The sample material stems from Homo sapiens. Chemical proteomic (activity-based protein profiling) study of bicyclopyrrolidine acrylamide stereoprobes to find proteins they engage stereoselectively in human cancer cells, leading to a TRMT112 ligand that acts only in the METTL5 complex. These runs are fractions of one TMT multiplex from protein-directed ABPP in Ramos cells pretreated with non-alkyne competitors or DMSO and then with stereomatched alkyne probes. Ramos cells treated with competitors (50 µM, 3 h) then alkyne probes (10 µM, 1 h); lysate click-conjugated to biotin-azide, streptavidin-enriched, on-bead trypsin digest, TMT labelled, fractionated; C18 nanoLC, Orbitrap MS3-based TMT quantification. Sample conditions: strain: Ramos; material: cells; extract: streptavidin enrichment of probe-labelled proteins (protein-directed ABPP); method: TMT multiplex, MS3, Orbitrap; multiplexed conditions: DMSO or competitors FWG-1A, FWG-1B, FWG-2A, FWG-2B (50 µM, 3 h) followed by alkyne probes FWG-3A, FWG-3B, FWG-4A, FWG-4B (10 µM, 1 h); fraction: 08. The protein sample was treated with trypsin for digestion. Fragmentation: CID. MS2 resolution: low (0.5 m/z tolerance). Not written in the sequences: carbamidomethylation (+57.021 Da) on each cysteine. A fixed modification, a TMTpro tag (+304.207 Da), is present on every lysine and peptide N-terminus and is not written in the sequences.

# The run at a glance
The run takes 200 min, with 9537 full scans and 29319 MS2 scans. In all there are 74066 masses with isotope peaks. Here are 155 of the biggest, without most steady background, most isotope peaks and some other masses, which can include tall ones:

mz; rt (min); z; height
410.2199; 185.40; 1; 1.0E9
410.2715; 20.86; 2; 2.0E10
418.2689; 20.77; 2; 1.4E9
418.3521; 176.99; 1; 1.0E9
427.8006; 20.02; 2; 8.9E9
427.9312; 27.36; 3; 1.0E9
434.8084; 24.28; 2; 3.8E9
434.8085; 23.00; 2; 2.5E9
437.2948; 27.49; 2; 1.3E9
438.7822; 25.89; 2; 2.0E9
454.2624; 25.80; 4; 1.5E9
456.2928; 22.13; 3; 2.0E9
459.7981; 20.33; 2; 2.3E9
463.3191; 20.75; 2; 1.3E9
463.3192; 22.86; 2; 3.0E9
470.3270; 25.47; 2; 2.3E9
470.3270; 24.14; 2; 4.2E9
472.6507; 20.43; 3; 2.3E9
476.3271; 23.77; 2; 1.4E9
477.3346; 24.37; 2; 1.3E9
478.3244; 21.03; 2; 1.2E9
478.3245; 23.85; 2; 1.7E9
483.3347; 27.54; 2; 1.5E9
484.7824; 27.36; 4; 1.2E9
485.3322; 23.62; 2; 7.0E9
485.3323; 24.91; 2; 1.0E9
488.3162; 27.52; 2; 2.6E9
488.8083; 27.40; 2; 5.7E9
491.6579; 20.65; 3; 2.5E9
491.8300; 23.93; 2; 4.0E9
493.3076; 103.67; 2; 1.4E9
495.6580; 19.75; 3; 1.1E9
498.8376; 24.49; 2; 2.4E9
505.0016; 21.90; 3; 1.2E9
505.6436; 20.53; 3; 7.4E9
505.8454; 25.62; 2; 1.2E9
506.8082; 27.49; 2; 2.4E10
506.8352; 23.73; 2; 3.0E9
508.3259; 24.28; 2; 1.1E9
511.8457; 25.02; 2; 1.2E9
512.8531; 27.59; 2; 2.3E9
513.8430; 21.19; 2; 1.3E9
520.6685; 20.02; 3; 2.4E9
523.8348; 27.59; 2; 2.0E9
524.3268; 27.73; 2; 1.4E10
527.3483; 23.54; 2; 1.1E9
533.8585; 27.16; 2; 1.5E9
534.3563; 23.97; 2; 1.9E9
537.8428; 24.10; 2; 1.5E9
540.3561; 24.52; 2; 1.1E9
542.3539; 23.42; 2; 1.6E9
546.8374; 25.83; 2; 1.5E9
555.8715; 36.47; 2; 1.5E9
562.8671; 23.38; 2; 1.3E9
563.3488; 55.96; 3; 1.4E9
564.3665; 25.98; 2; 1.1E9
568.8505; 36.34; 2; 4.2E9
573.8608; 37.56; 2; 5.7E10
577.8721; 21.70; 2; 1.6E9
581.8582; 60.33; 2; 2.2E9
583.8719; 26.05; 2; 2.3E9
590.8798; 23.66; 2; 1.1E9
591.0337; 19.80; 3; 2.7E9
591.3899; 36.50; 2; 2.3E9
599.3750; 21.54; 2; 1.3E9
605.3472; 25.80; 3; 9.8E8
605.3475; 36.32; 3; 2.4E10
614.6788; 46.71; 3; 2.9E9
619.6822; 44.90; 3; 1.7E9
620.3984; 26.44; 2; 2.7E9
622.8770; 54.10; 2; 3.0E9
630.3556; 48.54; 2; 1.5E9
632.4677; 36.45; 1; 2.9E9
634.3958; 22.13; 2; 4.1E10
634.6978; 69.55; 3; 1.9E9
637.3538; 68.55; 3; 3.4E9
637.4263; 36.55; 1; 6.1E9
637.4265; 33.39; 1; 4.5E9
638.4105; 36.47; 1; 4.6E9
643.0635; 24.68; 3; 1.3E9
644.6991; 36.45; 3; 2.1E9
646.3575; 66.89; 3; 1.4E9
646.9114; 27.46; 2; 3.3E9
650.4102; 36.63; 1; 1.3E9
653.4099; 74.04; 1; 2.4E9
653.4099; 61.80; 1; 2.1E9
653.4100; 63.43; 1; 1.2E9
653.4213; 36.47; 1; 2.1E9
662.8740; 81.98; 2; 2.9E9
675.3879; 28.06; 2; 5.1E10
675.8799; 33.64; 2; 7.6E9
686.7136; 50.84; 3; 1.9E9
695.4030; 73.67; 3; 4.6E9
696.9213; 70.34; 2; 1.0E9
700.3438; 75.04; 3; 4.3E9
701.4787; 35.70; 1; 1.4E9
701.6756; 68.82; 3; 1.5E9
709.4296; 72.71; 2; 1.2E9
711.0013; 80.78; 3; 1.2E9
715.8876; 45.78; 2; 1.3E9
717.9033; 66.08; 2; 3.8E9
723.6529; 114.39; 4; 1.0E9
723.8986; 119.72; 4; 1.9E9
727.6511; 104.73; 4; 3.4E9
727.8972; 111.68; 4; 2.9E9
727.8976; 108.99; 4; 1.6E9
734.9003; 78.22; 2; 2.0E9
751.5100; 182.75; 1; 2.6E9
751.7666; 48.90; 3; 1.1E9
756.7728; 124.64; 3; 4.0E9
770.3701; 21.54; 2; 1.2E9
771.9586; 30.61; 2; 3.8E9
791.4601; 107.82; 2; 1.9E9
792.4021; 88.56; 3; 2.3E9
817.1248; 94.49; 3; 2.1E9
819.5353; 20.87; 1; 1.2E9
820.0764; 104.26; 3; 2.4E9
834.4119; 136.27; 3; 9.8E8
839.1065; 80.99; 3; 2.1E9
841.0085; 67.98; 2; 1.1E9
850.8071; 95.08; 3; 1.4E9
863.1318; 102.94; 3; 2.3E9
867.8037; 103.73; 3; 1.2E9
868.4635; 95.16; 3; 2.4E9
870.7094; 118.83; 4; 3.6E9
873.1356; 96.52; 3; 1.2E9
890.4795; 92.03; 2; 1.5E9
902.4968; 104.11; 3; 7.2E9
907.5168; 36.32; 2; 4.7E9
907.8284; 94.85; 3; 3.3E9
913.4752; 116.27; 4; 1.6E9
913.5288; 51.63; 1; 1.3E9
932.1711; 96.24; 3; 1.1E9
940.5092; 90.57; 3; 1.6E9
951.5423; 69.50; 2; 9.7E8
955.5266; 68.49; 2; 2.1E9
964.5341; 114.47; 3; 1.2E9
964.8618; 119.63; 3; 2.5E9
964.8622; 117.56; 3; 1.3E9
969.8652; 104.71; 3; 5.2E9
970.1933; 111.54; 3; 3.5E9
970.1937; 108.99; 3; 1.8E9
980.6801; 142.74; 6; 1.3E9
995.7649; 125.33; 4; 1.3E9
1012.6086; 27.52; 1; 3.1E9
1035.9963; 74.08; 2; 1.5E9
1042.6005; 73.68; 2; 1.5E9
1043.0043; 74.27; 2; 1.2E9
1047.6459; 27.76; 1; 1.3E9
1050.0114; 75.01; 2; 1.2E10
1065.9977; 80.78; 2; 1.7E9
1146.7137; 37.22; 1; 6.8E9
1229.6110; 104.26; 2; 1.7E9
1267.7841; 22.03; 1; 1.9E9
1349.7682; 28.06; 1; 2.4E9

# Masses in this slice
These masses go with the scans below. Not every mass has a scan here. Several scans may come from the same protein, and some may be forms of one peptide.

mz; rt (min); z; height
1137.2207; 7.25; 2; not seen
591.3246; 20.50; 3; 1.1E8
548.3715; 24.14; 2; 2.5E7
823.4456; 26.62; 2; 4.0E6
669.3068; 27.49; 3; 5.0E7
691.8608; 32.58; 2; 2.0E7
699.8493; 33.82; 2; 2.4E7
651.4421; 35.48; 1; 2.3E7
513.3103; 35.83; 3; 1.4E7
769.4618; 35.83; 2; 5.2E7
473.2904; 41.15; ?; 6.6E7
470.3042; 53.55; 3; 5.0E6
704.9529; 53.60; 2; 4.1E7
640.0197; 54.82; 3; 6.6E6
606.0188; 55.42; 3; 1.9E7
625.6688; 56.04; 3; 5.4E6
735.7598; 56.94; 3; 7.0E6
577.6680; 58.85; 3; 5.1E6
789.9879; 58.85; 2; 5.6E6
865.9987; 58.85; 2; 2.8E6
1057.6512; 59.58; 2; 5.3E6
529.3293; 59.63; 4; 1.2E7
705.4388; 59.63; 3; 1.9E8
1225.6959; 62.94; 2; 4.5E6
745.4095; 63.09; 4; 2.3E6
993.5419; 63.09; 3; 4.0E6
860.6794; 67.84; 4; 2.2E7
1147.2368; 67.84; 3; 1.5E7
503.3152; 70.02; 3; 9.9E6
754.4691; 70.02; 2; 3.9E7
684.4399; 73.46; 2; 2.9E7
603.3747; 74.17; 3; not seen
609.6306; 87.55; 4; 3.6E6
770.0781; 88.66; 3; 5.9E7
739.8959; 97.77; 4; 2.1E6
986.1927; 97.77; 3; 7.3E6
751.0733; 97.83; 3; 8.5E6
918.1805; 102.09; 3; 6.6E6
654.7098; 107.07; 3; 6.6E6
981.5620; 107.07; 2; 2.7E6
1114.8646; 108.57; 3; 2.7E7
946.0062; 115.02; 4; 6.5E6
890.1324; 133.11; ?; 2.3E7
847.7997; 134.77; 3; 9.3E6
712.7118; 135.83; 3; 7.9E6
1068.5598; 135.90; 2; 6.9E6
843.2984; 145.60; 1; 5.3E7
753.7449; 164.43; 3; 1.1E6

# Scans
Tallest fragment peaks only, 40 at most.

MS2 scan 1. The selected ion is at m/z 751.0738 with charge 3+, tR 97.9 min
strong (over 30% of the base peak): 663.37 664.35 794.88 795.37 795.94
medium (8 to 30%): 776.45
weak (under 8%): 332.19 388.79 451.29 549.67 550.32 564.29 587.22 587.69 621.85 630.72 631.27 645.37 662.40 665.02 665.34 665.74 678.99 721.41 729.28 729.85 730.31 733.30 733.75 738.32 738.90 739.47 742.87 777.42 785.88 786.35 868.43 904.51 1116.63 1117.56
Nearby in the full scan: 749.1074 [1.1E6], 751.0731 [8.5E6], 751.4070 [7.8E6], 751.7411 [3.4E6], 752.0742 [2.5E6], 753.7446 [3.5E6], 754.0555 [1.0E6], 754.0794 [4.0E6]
Explained peaks: y(1) +K = 451.29; y(3) +PD = 663.37; y(3)^2+ = 332.19; y(4) +L = 776.45; y(4)^2+ = 388.79; y(5) +Q = 904.51; b(4) = 739.47; b(5) +E = 868.43; b(7) +TF = 1116.63; b(11)^2+ = 738.32; b(12)^2+ +L = 795.37; y(3)-H2O = 645.37; b(4)-H2O = 721.41; b(12)-H2O^2+ = 785.88; a(3) = 564.29; y(3) M+1 = 664.35; y(4) M+1 = 777.42
Shortlist:
1) ISSFETFGSSQLPDK (confidence 99%)
From: Pro-interleukin-16 (IL16, Q14005)

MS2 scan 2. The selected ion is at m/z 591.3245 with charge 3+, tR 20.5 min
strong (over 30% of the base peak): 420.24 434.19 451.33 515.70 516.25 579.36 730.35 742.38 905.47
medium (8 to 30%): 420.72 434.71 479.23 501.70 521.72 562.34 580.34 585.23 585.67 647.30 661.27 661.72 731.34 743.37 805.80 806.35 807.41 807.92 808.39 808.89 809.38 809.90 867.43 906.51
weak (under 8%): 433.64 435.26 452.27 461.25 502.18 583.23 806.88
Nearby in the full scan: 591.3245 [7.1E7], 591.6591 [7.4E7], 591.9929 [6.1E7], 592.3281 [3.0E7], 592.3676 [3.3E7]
Explained peaks: y(1) +K = 451.33; y(2) +Q = 579.36; y(3) +Y = 742.38; y(4) +Y = 905.47; y(5)^2+ +H = 521.72; y(8)^2+ +PPG = 647.30; b(2) +SS = 479.23; b(5) +PPG = 730.35; b(6) +H = 867.43; b(6)^2+ = 434.19; b(7)^2+ +Y = 515.70; b(9)^2+ +YQ = 661.27; y(2)-NH3 = 562.34; b(2)-H2O = 461.25; y(1) M+1 = 452.27; y(2) M+1 = 580.34; b(5) M+1 = 731.34; y(3) M+1 = 743.37; y(4) M+1 = 906.51
Shortlist:
1) SSPPGHYYQK (confidence 99%)
From: OCIA domain-containing protein 1 (OCIAD1, Q9NX40)

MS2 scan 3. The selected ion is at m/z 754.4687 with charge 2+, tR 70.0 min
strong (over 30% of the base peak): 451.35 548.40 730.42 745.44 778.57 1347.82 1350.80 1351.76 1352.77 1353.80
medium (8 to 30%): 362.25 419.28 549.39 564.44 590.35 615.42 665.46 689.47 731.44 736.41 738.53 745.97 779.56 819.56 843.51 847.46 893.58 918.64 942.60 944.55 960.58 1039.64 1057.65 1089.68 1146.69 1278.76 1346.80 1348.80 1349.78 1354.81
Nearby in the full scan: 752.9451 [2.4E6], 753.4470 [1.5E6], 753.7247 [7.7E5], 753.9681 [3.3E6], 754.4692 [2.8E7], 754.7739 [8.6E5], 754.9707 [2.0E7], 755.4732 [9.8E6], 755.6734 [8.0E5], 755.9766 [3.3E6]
Explained peaks: y(1) +K = 451.35; y(2) +L = 564.44; y(3) +T = 665.46; y(4) +L = 778.57; y(5) +D = 893.58; y(7) +PV = 1089.68; y(8) +G = 1146.69; b(1) +G = 362.25; b(2) +G = 419.28; b(4) +PV = 615.42; b(5) +D = 730.42; b(6) +L = 843.51; b(7) +T = 944.55; b(8) +L = 1057.65; b(8)-H2O = 1039.64; precursor-H2O^2+ = 745.44; b(5) M+1 = 731.44; y(4) M+1 = 779.56
Shortlist:
1) GGPVDLTLK (confidence 99%)
From: Inhibitor of nuclear factor kappa-B kinase subunit alpha (CHUK, O15111)

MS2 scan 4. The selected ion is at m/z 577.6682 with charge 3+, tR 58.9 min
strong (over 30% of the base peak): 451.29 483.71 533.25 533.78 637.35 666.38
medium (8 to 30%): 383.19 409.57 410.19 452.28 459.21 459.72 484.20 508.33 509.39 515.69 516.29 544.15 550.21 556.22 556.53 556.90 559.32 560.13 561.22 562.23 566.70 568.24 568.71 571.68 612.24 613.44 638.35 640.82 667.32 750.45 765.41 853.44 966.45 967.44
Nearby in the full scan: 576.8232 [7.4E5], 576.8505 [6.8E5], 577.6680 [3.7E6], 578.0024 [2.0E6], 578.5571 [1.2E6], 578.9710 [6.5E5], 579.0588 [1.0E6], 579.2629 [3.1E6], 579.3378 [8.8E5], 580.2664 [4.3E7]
Explained peaks: y(1) +K = 451.29; y(3) +SQ = 666.38; y(4) +V = 765.41; b(5) = 853.44; b(6) +L = 966.45; b(6)^2+ = 483.71; b(7)^2+ +V = 533.25; b(9)^2+ or y(9)^2+ = 640.82; precursor-H2O^3+ = 571.68; y(3) M+1 = 667.32; b(6) M+1 = 967.44
Shortlist:
1) FTDGQLVSQK (confidence 99%)
From: Egl nine homolog 1 (EGLN1, Q9GZT9)

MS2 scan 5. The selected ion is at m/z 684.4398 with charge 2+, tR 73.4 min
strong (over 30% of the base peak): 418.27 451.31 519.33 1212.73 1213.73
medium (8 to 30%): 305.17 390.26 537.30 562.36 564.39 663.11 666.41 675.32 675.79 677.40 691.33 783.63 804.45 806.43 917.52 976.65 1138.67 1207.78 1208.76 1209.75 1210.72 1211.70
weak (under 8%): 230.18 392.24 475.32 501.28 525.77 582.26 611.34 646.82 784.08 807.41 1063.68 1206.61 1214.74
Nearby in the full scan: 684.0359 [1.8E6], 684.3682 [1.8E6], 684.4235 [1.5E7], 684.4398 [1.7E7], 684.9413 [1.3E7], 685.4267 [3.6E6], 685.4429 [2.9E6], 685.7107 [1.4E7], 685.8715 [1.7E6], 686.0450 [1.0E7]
Explained peaks: y(1) +K = 451.31; y(2) +L = 564.39; y(3) +L = 677.40; y(4) +E = 806.43; y(6) +GL = 976.65; b(1) +S = 392.24; b(3) +GL = 562.36; b(4) +E = 691.33; b(5) +L = 804.45; b(6) +L = 917.52; precursor-H2O^2+ = 675.32; y(4) M+1 = 807.41
Shortlist:
1) SGLELLK (confidence 99%)
From: Sister chromatid cohesion protein PDS5 homolog A (PDS5A, Q29RF7)

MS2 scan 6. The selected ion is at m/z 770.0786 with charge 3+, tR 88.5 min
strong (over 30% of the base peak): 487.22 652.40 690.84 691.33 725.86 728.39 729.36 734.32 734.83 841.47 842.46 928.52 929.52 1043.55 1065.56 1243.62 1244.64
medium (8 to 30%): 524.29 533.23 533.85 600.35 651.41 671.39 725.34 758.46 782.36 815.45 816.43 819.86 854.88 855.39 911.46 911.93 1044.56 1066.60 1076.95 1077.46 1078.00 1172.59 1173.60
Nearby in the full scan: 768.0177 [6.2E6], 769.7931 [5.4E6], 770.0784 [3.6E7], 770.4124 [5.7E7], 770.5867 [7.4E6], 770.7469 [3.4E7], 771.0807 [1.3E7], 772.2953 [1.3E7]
Explained peaks: y(5) = 487.22; y(6) +L = 600.35; y(7) +A = 671.39; y(8) +G = 728.39; y(9) +I = 841.47; y(11) +HS = 1065.56; y(11)^2+ = 533.23; b(3) +AYL = 652.40; b(4) +Y = 815.45; b(6) +LD = 1043.55; b(7) +E = 1172.59; b(8) +A = 1243.62; b(10)^2+ +HS = 734.32; b(13)^2+ +IGA = 855.39; b(14)^2+ +L = 911.93; y(11)-H2O^2+ = 524.29; b(10)-H2O^2+ = 725.34; y(14)^2+ or b(9)^2+ = 690.84; y(16)-H2O^2+ or b(12)^2+ = 819.86; y(10) or b(5) = 928.52; y(8) M+1 = 729.36; b(4) M+1 = 816.43; y(9) M+1 = 842.46; b(6) M+1 = 1044.56; y(11) M+1 = 1066.60; b(7) M+1 = 1173.60; b(8) M+1 = 1244.64
Shortlist:
1) AYLYLDEAHSIGALGPTGR (confidence 99%)
From: Serine palmitoyltransferase 2 (SPTLC2, O15270)

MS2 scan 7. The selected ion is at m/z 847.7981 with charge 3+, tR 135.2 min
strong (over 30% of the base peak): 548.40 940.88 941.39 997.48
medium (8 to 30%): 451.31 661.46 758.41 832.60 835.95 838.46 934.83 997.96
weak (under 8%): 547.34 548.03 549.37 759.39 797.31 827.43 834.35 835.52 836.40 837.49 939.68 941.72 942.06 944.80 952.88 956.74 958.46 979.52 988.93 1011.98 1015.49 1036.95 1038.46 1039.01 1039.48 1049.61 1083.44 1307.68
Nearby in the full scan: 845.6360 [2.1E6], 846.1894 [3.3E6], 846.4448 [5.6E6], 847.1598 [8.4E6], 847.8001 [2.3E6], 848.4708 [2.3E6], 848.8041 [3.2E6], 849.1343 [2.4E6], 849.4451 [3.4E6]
Explained peaks: y(1) +K = 451.31; y(2) +P = 548.40; y(3) +L = 661.46; b(9) = 1307.68; b(12)^2+ +ADC = 827.43; b(14)^2+ +NL = 940.88; b(15)^2+ +L = 997.48; b(5)-NH3 = 834.35; y(2) M+1 = 549.37
Shortlist:
1) FLDGNELTLADCNLLPK (confidence 90%)
From: Chloride intracellular channel protein 1 (CLIC1, O00299)

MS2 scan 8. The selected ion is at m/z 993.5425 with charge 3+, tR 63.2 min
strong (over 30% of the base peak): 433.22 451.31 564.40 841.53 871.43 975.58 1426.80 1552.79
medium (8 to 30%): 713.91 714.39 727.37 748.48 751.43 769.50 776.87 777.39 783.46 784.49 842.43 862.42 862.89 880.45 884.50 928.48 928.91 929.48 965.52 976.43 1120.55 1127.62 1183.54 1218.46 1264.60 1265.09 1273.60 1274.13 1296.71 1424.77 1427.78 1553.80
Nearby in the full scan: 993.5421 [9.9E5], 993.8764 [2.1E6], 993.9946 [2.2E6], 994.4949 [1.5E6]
Explained peaks: y(1) +K = 451.31; y(2) +I = 564.40; y(3) +Y = 727.37; y(4) +G = 784.49; y(5) +G = 841.53; y(6) +S = 928.48; y(9) +GAA = 1127.62; y(12) +PTT = 1426.80; y(12)^2+ = 713.91; y(23)^2+ = 1274.13; b(1) +Q = 433.22; b(5) = 783.46; b(6) +T = 884.50; b(9) +NGQ = 1183.54; b(10) +L = 1296.71; b(11) +Q = 1424.77; b(12) +Q = 1552.79; b(12)^2+ = 776.87; b(23)^2+ or y(23)-H2O^2+ = 1264.60; y(5) M+1 = 842.43; y(12) M+1 = 1427.78; b(12) M+1 = 1553.80
Shortlist:
1) QPGPVTNGQLQQPTTGAASGGYIK (confidence 99%)
From: Synaptosomal-associated protein 23 (SNAP23, O00161)

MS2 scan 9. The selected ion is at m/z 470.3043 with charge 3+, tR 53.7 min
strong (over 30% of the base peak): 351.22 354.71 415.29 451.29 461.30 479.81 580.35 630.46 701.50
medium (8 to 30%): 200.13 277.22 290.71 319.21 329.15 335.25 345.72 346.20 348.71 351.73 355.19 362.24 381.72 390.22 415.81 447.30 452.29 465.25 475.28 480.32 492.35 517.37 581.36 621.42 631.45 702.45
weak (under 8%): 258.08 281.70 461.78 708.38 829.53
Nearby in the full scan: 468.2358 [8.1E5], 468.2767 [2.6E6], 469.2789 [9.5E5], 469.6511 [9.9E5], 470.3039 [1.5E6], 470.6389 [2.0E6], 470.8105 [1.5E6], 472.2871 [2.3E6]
Explained peaks: y(1) +K = 451.29; y(2) +E = 580.35; y(2)^2+ = 290.71; y(3) +Q = 708.38; y(3)^2+ = 354.71; y(4)^2+ +A = 390.22; b(2) +VL = 517.37; b(3) +I = 630.46; b(4) +A = 701.50; b(4)^2+ = 351.22; b(5) +Q = 829.53; b(5)^2+ = 415.29; b(6)^2+ +E = 479.81; y(2)-H2O^2+ = 281.70; y(1) M+1 = 452.29; y(2) M+1 = 581.36; b(3) M+1 = 631.45; b(4) M+1 = 702.45
Shortlist:
1) VLIAQEK (confidence 99%)
From: DNA-directed RNA polymerase II subunit RPB2 (POLR2B, P30876)

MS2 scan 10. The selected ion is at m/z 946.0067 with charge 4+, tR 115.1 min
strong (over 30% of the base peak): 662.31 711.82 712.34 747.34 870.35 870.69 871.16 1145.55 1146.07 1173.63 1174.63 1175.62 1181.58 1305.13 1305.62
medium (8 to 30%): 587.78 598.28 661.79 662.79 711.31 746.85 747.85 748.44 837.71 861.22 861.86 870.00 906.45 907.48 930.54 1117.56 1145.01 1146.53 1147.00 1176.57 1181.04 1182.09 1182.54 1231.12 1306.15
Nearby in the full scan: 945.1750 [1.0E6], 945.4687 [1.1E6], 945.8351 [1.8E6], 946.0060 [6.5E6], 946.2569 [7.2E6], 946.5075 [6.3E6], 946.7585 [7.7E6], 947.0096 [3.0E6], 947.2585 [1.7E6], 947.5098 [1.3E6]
Explained peaks: y(8) = 906.45; y(11) +PAV = 1173.63; y(19)^2+ = 1145.55; y(20)^2+ +A = 1181.04; b(8)^2+ = 662.31; b(9)^2+ +V = 711.82; b(10)^2+ +A = 747.34; b(18)^2+ = 1305.13; b(18)^3+ = 870.35; b(25)^3+ = 1117.56
Shortlist:
1) AYYHLLEQVAPKGDEEGVPAVVIDM[+15.9949]SGLR (confidence 90%)
From: Plastin-2 (LCP1, P13796)

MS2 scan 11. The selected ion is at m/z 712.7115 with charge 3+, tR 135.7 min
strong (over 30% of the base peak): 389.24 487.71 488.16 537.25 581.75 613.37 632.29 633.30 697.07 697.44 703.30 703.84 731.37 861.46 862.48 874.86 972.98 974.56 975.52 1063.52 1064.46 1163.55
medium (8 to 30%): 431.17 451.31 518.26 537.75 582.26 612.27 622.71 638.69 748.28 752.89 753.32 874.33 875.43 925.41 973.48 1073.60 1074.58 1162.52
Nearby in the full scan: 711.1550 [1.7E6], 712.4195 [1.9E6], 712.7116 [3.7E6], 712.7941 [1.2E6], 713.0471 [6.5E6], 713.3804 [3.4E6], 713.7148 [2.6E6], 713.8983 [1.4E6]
Explained peaks: y(3) +TLR = 389.24; y(5) +NE = 632.29; y(6) +V = 731.37; y(8) +NW[+31.9898] = 1063.52; y(9) +V = 1162.52; y(9)^2+ = 581.75; y(10)^2+ +I = 638.69; b(4) = 748.28; b(5) +I = 861.46; b(5)^2+ = 431.17; b(6) +I = 974.56; b(7) +V = 1073.60; b(7)^2+ = 537.25; b(9)^2+ +NW[+31.9898] = 703.84; b(10)^2+ +V = 753.32; b(12)^2+ +NE = 874.86; b(13)^2+ +T = 925.41; y(4) or b(2) = 518.26; b(5) M+1 = 862.48; b(6) M+1 = 975.52; b(7) M+1 = 1074.58
Shortlist:
1) VNDDIIVNW[+31.9898]VNETLR (confidence 90%)
From: Plastin-2 (LCP1, P13796)

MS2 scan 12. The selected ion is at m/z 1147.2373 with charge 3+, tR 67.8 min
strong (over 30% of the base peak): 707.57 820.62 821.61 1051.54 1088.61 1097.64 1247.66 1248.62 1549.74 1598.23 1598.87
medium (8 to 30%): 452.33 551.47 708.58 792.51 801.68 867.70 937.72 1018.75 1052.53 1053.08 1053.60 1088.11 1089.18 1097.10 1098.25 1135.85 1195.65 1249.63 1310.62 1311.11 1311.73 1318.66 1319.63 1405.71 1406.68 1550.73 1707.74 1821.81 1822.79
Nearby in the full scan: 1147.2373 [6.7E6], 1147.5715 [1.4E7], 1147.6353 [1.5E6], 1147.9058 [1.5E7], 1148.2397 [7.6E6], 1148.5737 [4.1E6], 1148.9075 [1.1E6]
Explained peaks: y(7) = 792.51; y(10) +STA = 1051.54; y(12) +PV = 1247.66; y(13) +A = 1318.66; y(14) +S = 1405.71; y(16) +GS = 1549.74; y(18) +SA = 1707.74; y(19) +N = 1821.81; y(26)^2+ = 1310.62; b(1) +F = 452.33; b(2) +V = 551.47; b(4) +GV = 707.57; b(5) +I = 820.62; b(19)^2+ = 1097.10; b(29)^2+ = 1598.23; b(19)-H2O^2+ = 1088.11; b(4) M+1 = 708.58; b(5) M+1 = 821.61; y(10) M+1 = 1052.53; y(12) M+1 = 1248.62; y(13) M+1 = 1319.63; y(14) M+1 = 1406.68; y(16) M+1 = 1550.73; y(19) M+1 = 1822.79
Shortlist:
1) FVGVIPQYHSSVNSAGSSAPVSTANSTEDAR (confidence 90%)
From: Raftlin (RFTN1, Q14699)

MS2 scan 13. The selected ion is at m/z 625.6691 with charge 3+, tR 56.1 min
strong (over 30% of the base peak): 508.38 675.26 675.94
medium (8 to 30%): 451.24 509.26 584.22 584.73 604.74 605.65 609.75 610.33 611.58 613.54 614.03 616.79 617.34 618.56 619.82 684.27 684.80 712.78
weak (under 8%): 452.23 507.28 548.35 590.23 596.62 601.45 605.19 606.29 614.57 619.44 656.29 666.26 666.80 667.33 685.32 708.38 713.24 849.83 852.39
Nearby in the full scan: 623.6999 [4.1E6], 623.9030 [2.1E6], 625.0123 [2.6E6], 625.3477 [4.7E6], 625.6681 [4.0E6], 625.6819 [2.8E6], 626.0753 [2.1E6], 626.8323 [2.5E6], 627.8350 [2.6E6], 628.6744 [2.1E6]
Explained peaks: y(1) +K = 451.24; y(2) +G = 508.38; y(4) +SL = 708.38; b(8)^2+ = 584.73; b(10)^2+ +SL = 684.27; b(11)^2+ +G = 712.78; b(10)-H2O^2+ = 675.26; precursor-H2O^3+ = 619.82; y(1) M+1 = 452.23; y(2) M+1 = 509.26
Shortlist:
1) CIMGQDGTSLGK (confidence 90%)
From: Serine palmitoyltransferase 2 (SPTLC2, O15270)

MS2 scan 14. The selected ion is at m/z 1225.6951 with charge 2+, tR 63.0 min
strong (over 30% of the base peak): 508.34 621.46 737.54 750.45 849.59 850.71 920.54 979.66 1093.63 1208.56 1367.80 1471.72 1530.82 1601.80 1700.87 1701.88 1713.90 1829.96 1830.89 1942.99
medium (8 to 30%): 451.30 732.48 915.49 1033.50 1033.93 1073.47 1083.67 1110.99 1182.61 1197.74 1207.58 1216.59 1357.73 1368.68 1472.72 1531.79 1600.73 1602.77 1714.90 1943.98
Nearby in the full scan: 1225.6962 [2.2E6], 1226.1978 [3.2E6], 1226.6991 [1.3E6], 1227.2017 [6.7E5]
Explained peaks: y(1) +K = 451.30; y(2) +G = 508.34; y(3) +L = 621.46; y(4) +E = 750.45; y(5) +V = 849.59; y(6) +A = 920.54; y(7) +Y = 1083.67; y(8) +N = 1197.74; y(9) +C = 1357.73; y(10) +N = 1471.72; y(11) +E = 1600.73; y(12) +L = 1713.90; b(1) +K = 737.54; b(3) +LE = 979.66; b(4) +N = 1093.63; b(6) +CN = 1367.80; b(7) +Y = 1530.82; b(8) +A = 1601.80; b(9) +V = 1700.87; b(10) +E = 1829.96; b(10)^2+ = 915.49; b(11) +L = 1942.99; y(4)-H2O = 732.48; precursor-H2O^2+ = 1216.59; b(6) M+1 = 1368.68; y(10) M+1 = 1472.72; b(7) M+1 = 1531.79; b(8) M+1 = 1602.77; b(9) M+1 = 1701.88; y(12) M+1 = 1714.90; b(10) M+1 = 1830.89; b(11) M+1 = 1943.98
Shortlist:
1) KLENCNYAVELGK (confidence 80%)
2) KIENCNYAVELGK (confidence 20%)
From: Plastin-2 (LCP1, P13796) (or a close relative)

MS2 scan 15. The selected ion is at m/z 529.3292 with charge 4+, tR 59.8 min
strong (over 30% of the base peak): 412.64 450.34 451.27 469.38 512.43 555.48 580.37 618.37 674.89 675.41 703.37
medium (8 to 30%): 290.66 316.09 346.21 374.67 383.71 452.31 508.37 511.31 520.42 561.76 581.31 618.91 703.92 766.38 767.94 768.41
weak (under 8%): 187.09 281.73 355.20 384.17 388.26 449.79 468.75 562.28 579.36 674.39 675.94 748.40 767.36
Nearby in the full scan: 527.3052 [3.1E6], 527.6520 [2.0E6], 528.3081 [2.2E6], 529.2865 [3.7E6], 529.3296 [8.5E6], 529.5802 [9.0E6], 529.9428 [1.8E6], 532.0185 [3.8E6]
Explained peaks: y(1) +K = 451.27; y(2) +E = 580.37; y(2)^2+ = 290.66; y(3)^2+ +E = 355.20; y(4) +G = 766.38; y(4)^2+ = 383.71; b(5)^2+ = 561.76; b(6)^2+ +L = 618.37; b(7)^2+ +L = 674.89; b(8)^2+ +G = 703.37; b(9)^2+ +E = 767.94; y(4)-H2O = 748.40; y(1) M+1 = 452.31; y(2) M+1 = 581.31; y(4) M+1 = 767.36
Shortlist:
1) KATVNLLGEEK (confidence 99%)
From: Receptor expression-enhancing protein 5 (REEP5, Q00765)

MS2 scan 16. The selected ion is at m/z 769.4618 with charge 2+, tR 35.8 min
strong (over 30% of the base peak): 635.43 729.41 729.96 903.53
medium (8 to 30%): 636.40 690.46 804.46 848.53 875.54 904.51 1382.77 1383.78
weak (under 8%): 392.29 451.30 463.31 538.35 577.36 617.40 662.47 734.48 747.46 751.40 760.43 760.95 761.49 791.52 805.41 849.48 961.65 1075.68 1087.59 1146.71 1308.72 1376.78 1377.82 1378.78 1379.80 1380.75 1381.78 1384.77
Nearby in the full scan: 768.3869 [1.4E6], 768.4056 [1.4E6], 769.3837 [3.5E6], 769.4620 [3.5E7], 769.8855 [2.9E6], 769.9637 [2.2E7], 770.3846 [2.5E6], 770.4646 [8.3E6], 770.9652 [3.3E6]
Explained peaks: y(1) +K = 451.30; y(2) +S = 538.35; y(3) +P = 635.43; y(4) +V = 734.48; y(5) +G = 791.52; y(6) +G = 848.53; y(7) +L = 961.65; y(8) +N = 1075.68; y(9) +A = 1146.71; b(1) +S = 392.29; b(2) +A = 463.31; b(3) +N = 577.36; b(4) +L = 690.46; b(5) +G = 747.46; b(6) +G = 804.46; b(7) +V = 903.53; b(9) +PS = 1087.59; y(3)-H2O = 617.40; b(5)-H2O = 729.41; a(4) = 662.47; a(7) = 875.54; precursor-H2O^2+ = 760.43; y(3) M+1 = 636.40; b(6) M+1 = 805.41; y(6) M+1 = 849.48; b(7) M+1 = 904.51
Shortlist:
1) SANLGGVPSK (confidence 99%)
From: Thioredoxin reductase-like selenoprotein T (SELENOT, P62341)

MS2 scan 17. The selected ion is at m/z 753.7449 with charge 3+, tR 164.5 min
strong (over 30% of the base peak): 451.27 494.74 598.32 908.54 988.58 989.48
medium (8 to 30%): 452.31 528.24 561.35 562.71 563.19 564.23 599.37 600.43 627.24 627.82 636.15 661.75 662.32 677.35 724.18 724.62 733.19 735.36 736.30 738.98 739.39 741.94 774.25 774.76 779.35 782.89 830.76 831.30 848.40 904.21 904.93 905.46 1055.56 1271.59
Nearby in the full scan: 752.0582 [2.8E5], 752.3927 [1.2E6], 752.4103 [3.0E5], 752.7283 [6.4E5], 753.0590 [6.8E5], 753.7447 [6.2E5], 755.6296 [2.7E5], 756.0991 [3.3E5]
Explained peaks: y(3) +FER = 451.27; y(4) +L = 564.23; y(5) +I = 677.35; y(8) +PTI = 988.58; y(8)^2+ = 494.74; b(4) = 779.35; b(5) +E = 908.54; b(6) +F = 1055.56; b(8) +SE = 1271.59; b(10)^2+ +PT = 735.36; b(3)-H2O = 662.32; b(11)-H2O^2+ = 782.89; b(12)^2+ or y(14)^2+ = 848.40; b(13)^2+ or y(15)^2+ = 904.93; y(8) M+1 = 989.48
Shortlist:
1) FIDVEFSEPTIILFER (confidence 99%)
From: Beta/gamma crystallin domain-containing protein 1 (CRYBG1, Q9Y4K1)

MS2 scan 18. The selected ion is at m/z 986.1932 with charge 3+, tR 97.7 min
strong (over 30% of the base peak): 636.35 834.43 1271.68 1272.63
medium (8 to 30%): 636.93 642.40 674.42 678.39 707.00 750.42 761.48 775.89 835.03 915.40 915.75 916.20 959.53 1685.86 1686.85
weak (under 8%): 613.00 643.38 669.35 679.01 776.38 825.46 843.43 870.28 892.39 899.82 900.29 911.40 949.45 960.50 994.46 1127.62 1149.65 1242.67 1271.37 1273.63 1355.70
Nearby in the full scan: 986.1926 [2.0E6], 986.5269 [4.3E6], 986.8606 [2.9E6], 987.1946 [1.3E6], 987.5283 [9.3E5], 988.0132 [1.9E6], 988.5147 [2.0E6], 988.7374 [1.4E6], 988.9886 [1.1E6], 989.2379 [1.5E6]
Explained peaks: y(6) = 642.40; y(12) = 1271.68; y(12)^2+ = 636.35; y(18)^2+ = 915.40; b(4) = 674.42; b(5) +S = 761.48; b(7) +PT = 959.53; b(9) +PA = 1127.62; b(10) +D = 1242.67; b(11) +I = 1355.70; b(11)^2+ = 678.39; b(12)^2+ +G = 707.00; b(13)^2+ +S = 750.42; b(15) +SV = 1685.86; b(15)^2+ = 843.43; b(15)-H2O^2+ = 834.43; b(17)-H2O^2+ = 911.40; y(6) M+1 = 643.38; b(7) M+1 = 960.50; y(12) M+1 = 1272.63; b(15) M+1 = 1686.85
Shortlist:
1) ANLASPTPADIGSSVPGPQSYPIVTGR (confidence 90%)
From: Paired box protein Pax-5 (PAX5, Q02548)

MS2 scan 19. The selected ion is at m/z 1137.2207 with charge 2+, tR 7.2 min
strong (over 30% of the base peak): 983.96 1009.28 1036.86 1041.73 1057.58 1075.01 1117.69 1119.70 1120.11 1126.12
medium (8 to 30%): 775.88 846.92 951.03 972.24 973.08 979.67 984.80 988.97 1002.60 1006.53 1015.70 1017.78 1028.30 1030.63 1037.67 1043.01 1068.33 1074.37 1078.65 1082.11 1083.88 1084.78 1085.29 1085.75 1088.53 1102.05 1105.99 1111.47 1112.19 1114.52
Explained peaks: no assignments
Shortlist: no reliable match

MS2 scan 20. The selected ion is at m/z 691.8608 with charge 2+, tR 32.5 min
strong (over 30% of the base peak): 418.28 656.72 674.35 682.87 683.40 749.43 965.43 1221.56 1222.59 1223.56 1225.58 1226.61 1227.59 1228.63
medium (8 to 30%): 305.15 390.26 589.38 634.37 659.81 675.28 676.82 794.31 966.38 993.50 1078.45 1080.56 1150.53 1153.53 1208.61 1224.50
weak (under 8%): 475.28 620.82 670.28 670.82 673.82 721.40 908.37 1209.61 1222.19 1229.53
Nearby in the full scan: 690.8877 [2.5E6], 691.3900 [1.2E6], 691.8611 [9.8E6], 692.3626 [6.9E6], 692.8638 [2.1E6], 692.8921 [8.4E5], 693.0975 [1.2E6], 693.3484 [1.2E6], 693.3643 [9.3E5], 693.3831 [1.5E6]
Explained peaks: y(3) +SQR = 390.26; y(5) +PF = 634.37; y(6) +C = 794.31; y(7) +N = 908.37; y(8) +G = 965.43; b(1) +I = 418.28; b(2) +G = 475.28; b(3) +N = 589.38; b(4) +C = 749.43; b(6) +PF = 993.50; b(7) +S = 1080.56; b(8) +Q = 1208.61; a(4) = 721.40; precursor-H2O^2+ = 682.87; y(8) M+1 = 966.38; b(8) M+1 = 1209.61
Shortlist:
1) IGNCPFSQR (confidence 99%)
From: Chloride intracellular channel protein 1 (CLIC1, O00299) (or a close relative)

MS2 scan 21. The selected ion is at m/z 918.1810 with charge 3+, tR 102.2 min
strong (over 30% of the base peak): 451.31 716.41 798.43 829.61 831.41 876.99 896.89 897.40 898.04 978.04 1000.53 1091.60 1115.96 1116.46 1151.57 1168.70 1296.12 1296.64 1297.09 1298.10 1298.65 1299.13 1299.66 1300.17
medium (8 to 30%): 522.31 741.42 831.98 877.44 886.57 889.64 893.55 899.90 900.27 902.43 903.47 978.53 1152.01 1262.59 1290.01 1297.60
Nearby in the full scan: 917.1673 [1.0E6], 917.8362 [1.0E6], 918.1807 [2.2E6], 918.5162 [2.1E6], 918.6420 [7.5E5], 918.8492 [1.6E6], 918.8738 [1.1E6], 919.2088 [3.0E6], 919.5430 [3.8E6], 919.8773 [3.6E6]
Explained peaks: y(1) +K = 451.31; y(2) +A = 522.31; y(4) +FE = 798.43; y(6) +SD = 1000.53; y(9)^2+ +KND = 831.41; b(4) = 716.41; b(5) +I = 829.61; b(7) +FD = 1091.60; b(10)^2+ +KND = 876.99; b(12)^2+ +SD = 978.04; b(14)^2+ +FE = 1115.96; b(15)^2+ +A = 1151.57
Shortlist:
1) LAQVIFDKNDSDFEAK (confidence 99%)
From: Ubiquitin-associated protein 2 (UBAP2, Q5T6F2)

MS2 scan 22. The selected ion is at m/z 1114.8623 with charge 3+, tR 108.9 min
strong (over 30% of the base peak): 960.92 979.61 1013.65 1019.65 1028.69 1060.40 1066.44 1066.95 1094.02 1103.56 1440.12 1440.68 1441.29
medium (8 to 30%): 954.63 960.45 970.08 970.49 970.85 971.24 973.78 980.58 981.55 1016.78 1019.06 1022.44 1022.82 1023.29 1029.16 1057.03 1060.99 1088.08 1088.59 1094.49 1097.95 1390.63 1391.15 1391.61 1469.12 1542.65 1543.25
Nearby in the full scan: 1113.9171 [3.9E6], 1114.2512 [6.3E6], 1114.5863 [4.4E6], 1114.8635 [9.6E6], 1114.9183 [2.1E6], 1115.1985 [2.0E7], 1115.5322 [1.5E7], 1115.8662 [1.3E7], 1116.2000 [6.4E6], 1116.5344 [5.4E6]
Explained peaks: no assignments
Shortlist: not identified

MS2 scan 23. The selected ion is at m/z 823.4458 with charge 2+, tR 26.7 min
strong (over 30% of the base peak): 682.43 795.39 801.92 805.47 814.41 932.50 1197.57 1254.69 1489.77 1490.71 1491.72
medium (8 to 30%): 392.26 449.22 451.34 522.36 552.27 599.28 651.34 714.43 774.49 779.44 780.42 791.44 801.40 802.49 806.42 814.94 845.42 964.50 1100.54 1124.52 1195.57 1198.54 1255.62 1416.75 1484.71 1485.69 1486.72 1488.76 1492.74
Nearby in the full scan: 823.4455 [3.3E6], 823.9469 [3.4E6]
Explained peaks: y(1) +K = 451.34; y(2) +A = 522.36; y(3) +C = 682.43; y(4) +Y = 845.42; y(5) +S = 932.50; y(7) +PA = 1100.54; y(8) +P = 1197.57; y(8)^2+ = 599.28; y(9) +G = 1254.69; b(1) +S = 392.26; b(2) +G = 449.22; b(5) +PPA = 714.43; b(6) +S = 801.40; b(7) +Y = 964.50; b(8) +C = 1124.52; b(9) +A = 1195.57; precursor-H2O^2+ = 814.41; y(8) M+1 = 1198.54; y(9) M+1 = 1255.62
Shortlist:
1) SGPPASYCAK (confidence 99%)
From: Uncharacterized protein C8orf76 (C8orf76, Q96K31)

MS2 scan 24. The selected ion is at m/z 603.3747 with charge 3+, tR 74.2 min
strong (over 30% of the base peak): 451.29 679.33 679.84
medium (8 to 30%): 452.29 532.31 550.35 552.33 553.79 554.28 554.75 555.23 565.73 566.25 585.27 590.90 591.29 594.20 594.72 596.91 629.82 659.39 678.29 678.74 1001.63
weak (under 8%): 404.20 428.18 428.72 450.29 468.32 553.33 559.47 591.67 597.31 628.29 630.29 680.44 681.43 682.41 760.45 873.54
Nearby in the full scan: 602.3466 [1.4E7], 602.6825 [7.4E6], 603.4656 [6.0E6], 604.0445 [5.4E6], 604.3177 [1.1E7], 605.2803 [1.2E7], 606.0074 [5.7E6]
Explained peaks: y(1) +K = 451.29; y(2) +V = 550.35; y(3) +Q = 678.29; y(4)^2+ +E = 404.20; y(5)^2+ +Q = 468.32; b(3) +QLI = 659.39; b(4) +T = 760.45; b(5) +L = 873.54; b(6) +Q = 1001.63; b(7)^2+ +E = 565.73; b(8)^2+ +Q = 629.82; b(9)^2+ +V = 679.33; y(2)-H2O = 532.31; precursor-H2O^3+ = 597.31; y(1) M+1 = 452.29
Shortlist:
1) QLITLQEQVK (confidence 99%)
From: Phosphoinositide 3-kinase adapter protein 1 (PIK3AP1, Q6ZUJ8)

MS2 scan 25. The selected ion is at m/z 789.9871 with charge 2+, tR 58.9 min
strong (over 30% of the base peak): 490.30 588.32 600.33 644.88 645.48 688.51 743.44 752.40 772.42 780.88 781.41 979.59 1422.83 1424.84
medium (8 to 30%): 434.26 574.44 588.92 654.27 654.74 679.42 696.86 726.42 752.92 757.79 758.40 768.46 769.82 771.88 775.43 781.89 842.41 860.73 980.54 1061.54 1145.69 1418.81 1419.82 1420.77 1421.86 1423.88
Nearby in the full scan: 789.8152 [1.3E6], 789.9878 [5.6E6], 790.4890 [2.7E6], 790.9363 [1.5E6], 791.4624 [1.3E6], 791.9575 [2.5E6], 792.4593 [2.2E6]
Explained peaks: y(6) = 600.33; y(8) +LK = 1145.69; b(1) +E = 434.26; b(3) +LK = 979.59; b(5)^2+ +PV = 588.32; b(6)^2+ +L = 644.88; b(7)^2+ +S = 688.51; b(8)^2+ +Q = 752.40; precursor-H2O^2+ = 781.41; b(3) M+1 = 980.54
Shortlist:
1) ELKPVLSQG (confidence 85%)
2) other (confidence 15%)
From: AP-3 complex subunit beta-1 (AP3B1, O00203)

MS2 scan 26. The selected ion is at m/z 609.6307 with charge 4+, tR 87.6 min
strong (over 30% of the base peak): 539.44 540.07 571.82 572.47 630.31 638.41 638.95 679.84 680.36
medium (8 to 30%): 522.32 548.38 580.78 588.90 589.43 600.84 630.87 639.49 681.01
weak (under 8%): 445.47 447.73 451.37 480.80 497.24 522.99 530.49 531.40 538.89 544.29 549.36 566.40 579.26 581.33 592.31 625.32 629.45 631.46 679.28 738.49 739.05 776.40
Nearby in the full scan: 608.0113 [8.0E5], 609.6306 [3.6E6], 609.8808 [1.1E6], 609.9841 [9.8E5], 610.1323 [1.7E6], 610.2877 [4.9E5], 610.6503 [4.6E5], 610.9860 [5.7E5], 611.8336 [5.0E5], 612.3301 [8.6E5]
Explained peaks: y(1) +K = 451.37; y(2) +P = 548.38; y(4)^2+ +PK = 539.44; y(5)^2+ +V = 588.90; y(6)^2+ +V = 638.41; y(8)^2+ +TV = 738.49; b(4) = 776.40; b(8)^2+ = 580.78; b(9)^2+ +V = 630.31; b(10)^2+ +V = 680.36; b(7)-H2O^2+ = 522.32; b(8)-H2O^2+ = 571.82; y(2) M+1 = 549.36
Shortlist:
1) DVQEIATVVVPKPK (confidence 99%)
From: Protein LLP homolog (LLPH, Q9BRT6)

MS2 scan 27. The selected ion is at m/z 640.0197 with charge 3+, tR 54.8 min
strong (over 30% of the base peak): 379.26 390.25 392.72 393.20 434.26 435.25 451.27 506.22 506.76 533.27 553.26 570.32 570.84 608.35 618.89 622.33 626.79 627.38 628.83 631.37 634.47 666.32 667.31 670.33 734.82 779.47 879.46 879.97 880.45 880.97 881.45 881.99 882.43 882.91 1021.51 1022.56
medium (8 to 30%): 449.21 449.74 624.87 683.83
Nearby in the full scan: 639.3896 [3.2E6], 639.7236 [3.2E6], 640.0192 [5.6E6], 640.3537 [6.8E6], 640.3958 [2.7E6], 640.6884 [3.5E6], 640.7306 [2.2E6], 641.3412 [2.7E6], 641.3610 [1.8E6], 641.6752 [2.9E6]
Explained peaks: y(3) +SQR = 390.25; y(4) +Y = 553.26; y(5) +L = 666.32; y(6) +L = 779.47; y(8) +NQ = 1021.51; y(10)^2+ +NL = 624.87; b(1) +E = 434.26; b(2) +V = 533.27; b(3) +H = 670.33; b(4)^2+ +N = 392.72; b(5)^2+ +L = 449.21; b(6)^2+ +N = 506.22; b(7)^2+ +Q = 570.32; b(8)^2+ +L = 626.79; b(9)^2+ +L = 683.83
Shortlist:
1) EVHNLNQLLYSQR (confidence 99%)
From: Centrosomal protein of 55 kDa (CEP55, Q53EZ4)

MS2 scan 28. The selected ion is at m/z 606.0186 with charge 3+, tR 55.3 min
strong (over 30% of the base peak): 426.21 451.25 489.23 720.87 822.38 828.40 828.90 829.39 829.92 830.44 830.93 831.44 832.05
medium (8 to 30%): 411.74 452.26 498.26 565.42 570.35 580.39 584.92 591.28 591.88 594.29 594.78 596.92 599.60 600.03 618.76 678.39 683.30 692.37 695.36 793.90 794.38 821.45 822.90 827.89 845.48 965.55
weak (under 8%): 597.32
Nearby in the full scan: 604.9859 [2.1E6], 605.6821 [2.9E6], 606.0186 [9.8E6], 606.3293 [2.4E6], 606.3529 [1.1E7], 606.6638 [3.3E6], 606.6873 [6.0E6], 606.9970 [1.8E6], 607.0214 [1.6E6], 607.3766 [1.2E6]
Explained peaks: y(1) +K = 451.25; y(2) +E = 580.39; y(3) +D = 695.36; b(2) +FI = 565.42; b(3) +L = 678.39; b(6) +TAD = 965.55; b(8)^2+ +RD = 618.76; b(5)^2+ or y(4)^2+ = 426.21; b(9)^2+ or y(9)^2+ = 683.30; precursor-H2O^3+ = 600.03
Shortlist:
1) FILTADRDEK (confidence 99%)
From: tRNA (guanine-N(7)-)-methyltransferase non-catalytic subunit WDR4 (WDR4, P57081)

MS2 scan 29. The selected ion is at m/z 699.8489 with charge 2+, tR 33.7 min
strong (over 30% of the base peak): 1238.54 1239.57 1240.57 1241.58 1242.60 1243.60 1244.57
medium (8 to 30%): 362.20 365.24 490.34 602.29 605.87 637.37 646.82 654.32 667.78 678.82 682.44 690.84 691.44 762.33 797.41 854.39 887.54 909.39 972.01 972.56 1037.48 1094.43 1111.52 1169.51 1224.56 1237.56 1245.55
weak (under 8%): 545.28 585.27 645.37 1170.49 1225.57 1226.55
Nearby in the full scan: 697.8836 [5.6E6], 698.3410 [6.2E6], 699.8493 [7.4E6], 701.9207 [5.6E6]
Explained peaks: y(4) = 545.28; y(5) +G = 602.29; y(6) +C = 762.33; y(7) +F = 909.39; y(8) +Q = 1037.48; b(1) +G = 362.20; b(2) +Q = 490.34; b(3) +F = 637.37; b(4) +C = 797.41; b(5) +G = 854.39; b(7) +PC = 1111.52; b(8) +L = 1224.56; y(5)-NH3 = 585.27; b(7)-NH3 = 1094.43; precursor-H2O^2+ = 690.84; b(8) M+1 = 1225.57
Shortlist:
1) GQFCGPCLR (confidence 99%)
From: Cell division cycle-associated 7-like protein (CDCA7L, Q96GN5) (or a close relative)

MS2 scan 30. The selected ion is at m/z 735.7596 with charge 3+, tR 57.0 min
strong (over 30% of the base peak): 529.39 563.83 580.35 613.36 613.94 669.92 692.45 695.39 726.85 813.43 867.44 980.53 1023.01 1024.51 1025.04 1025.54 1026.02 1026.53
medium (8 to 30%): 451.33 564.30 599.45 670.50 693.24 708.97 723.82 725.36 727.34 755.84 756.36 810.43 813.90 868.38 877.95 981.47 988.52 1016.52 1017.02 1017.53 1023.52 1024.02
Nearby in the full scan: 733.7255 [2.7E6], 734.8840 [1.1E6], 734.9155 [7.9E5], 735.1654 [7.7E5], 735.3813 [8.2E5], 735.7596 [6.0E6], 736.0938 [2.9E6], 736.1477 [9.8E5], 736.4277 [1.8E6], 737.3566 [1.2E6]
Explained peaks: y(1) +K = 451.33; y(2) +E = 580.35; y(3) +D = 695.39; y(4) +D = 810.43; y(5) +G = 867.44; y(6) +L = 980.53; b(4)^2+ = 563.83; b(5)^2+ +V = 613.36; b(6)^2+ +L = 669.92; b(8)^2+ +GD = 755.84; b(9)^2+ +D = 813.43; b(10)^2+ +E = 877.95; y(5) M+1 = 868.38; y(6) M+1 = 981.47
Shortlist:
1) KFNQVLGDDEK (confidence 99%)
From: Sister chromatid cohesion protein PDS5 homolog A (PDS5A, Q29RF7)

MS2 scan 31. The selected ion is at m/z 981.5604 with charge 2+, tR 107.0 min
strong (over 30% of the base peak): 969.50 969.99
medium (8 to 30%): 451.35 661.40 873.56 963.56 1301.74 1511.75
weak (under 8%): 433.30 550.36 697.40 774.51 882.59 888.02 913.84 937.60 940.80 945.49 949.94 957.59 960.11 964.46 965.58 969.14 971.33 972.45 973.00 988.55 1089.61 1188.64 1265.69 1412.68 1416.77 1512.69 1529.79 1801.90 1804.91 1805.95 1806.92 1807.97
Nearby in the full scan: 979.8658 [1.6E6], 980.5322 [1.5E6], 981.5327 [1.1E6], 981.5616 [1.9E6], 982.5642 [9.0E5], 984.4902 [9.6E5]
Explained peaks: y(1) +K = 451.35; y(2) +V = 550.36; y(3) +F = 697.40; y(6) +DNY = 1089.61; y(7) +V = 1188.64; y(8) +L = 1301.74; y(9) +D = 1416.77; y(10) +I = 1529.79; b(3) +QID = 661.40; b(4) +L = 774.51; b(5) +V = 873.56; b(6) +D = 988.55; b(8) +NY = 1265.69; b(9) +F = 1412.68; b(10) +V = 1511.75; y(5)-NH3 = 957.59; b(10) M+1 = 1512.69
Shortlist:
1) QIDLVDNYFVK (confidence 99%)
From: E3 ubiquitin-protein ligase TRIM33 (TRIM33, Q9UPN9)

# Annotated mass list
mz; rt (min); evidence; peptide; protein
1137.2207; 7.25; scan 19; unassigned; -
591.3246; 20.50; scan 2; SSPPGHYYQK; OCIAD1
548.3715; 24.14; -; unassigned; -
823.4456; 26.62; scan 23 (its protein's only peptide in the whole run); SGPPASYCAK; C8orf76 (rests on one peptide)
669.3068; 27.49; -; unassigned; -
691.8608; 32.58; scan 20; IGNCPFSQR; CLIC1 (or a close relative)
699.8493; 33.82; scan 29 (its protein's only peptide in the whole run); GQFCGPCLR; CDCA7L (or a close relative) (rests on one peptide)
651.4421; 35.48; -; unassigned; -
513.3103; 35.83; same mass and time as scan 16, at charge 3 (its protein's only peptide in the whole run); SANLGGVPSK; SELENOT (rests on one peptide)
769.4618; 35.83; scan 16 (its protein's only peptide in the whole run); SANLGGVPSK; SELENOT (rests on one peptide)
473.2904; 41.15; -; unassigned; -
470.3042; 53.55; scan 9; VLIAQEK; POLR2B
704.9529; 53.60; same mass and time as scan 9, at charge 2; VLIAQEK; POLR2B
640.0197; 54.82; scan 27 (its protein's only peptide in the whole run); EVHNLNQLLYSQR; CEP55 (rests on one peptide)
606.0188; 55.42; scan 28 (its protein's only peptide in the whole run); FILTADRDEK; WDR4 (rests on one peptide)
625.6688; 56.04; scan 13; CIMGQDGTSLGK; SPTLC2
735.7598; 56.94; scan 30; KFNQVLGDDEK; PDS5A
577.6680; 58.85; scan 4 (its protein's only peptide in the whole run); FTDGQLVSQK; EGLN1 (rests on one peptide)
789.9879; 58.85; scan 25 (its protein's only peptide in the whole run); ELKPVLSQG; AP3B1 (rests on one peptide)
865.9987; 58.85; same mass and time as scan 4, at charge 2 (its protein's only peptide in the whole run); FTDGQLVSQK; EGLN1 (rests on one peptide)
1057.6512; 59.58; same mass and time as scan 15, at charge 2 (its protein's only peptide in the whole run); KATVNLLGEEK; REEP5 (rests on one peptide)
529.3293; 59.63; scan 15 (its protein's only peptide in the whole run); KATVNLLGEEK; REEP5 (rests on one peptide)
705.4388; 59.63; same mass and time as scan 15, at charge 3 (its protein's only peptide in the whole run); KATVNLLGEEK; REEP5 (rests on one peptide)
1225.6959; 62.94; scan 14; KLENCNYAVELGK (I or L uncertain); LCP1 (or a close relative)
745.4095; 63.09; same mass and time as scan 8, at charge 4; QPGPVTNGQLQQPTTGAASGGYIK; SNAP23
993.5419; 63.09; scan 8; QPGPVTNGQLQQPTTGAASGGYIK; SNAP23
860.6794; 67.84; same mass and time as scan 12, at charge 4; FVGVIPQYHSSVNSAGSSAPVSTANSTEDAR; RFTN1
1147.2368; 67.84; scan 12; FVGVIPQYHSSVNSAGSSAPVSTANSTEDAR; RFTN1
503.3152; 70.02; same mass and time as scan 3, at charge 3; GGPVDLTLK; CHUK
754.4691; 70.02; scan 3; GGPVDLTLK; CHUK
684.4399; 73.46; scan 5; SGLELLK; PDS5A
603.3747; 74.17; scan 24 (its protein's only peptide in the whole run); QLITLQEQVK; PIK3AP1 (rests on one peptide)
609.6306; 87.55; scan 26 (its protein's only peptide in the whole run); DVQEIATVVVPKPK; LLPH (rests on one peptide)
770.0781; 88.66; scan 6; AYLYLDEAHSIGALGPTGR; SPTLC2
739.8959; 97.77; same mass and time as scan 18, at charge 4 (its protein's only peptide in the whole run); ANLASPTPADIGSSVPGPQSYPIVTGR; PAX5 (rests on one peptide)
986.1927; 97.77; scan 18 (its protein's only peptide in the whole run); ANLASPTPADIGSSVPGPQSYPIVTGR; PAX5 (rests on one peptide)
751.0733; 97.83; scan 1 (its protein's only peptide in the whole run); ISSFETFGSSQLPDK; IL16 (rests on one peptide)
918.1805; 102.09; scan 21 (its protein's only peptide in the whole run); LAQVIFDKNDSDFEAK; UBAP2 (rests on one peptide)
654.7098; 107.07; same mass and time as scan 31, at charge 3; QIDLVDNYFVK; TRIM33
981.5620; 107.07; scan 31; QIDLVDNYFVK; TRIM33
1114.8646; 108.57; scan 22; unassigned; -
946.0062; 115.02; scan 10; AYYHLLEQVAPKGDEEGVPAVVIDM[+15.9949]SGLR; LCP1
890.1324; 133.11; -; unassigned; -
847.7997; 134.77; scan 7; FLDGNELTLADCNLLPK; CLIC1
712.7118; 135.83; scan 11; VNDDIIVNW[+31.9898]VNETLR; LCP1
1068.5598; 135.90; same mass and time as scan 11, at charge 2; VNDDIIVNW[+31.9898]VNETLR; LCP1
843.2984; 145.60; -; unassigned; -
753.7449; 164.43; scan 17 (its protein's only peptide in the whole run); FIDVEFSEPTIILFER; CRYBG1 (rests on one peptide)

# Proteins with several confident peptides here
- Scans 5 and 30: 2 peptides of Sister chromatid cohesion protein PDS5 homolog A (PDS5A, Q29RF7). These scans cover residues 558-568 and 658-664 of its 1337 residues.
- Scans 6 and 13: 2 peptides of Serine palmitoyltransferase 2 (SPTLC2, O15270). These scans cover residues 339-357 and 425-436 of its 562 residues.
- Scans 7 and 20: 2 peptides of Chloride intracellular channel protein 1 (CLIC1, O00299). These scans cover residues 21-29 and 167-183 of its 241 residues. 1 of the peptides could also come from a close relative.
- Scans 10, 11 and 14: 3 peptides of Plastin-2 (LCP1, P13796). These scans cover residues 298-326, 456-468 and 516-530 of its 627 residues. 1 of the peptides could also come from a close relative.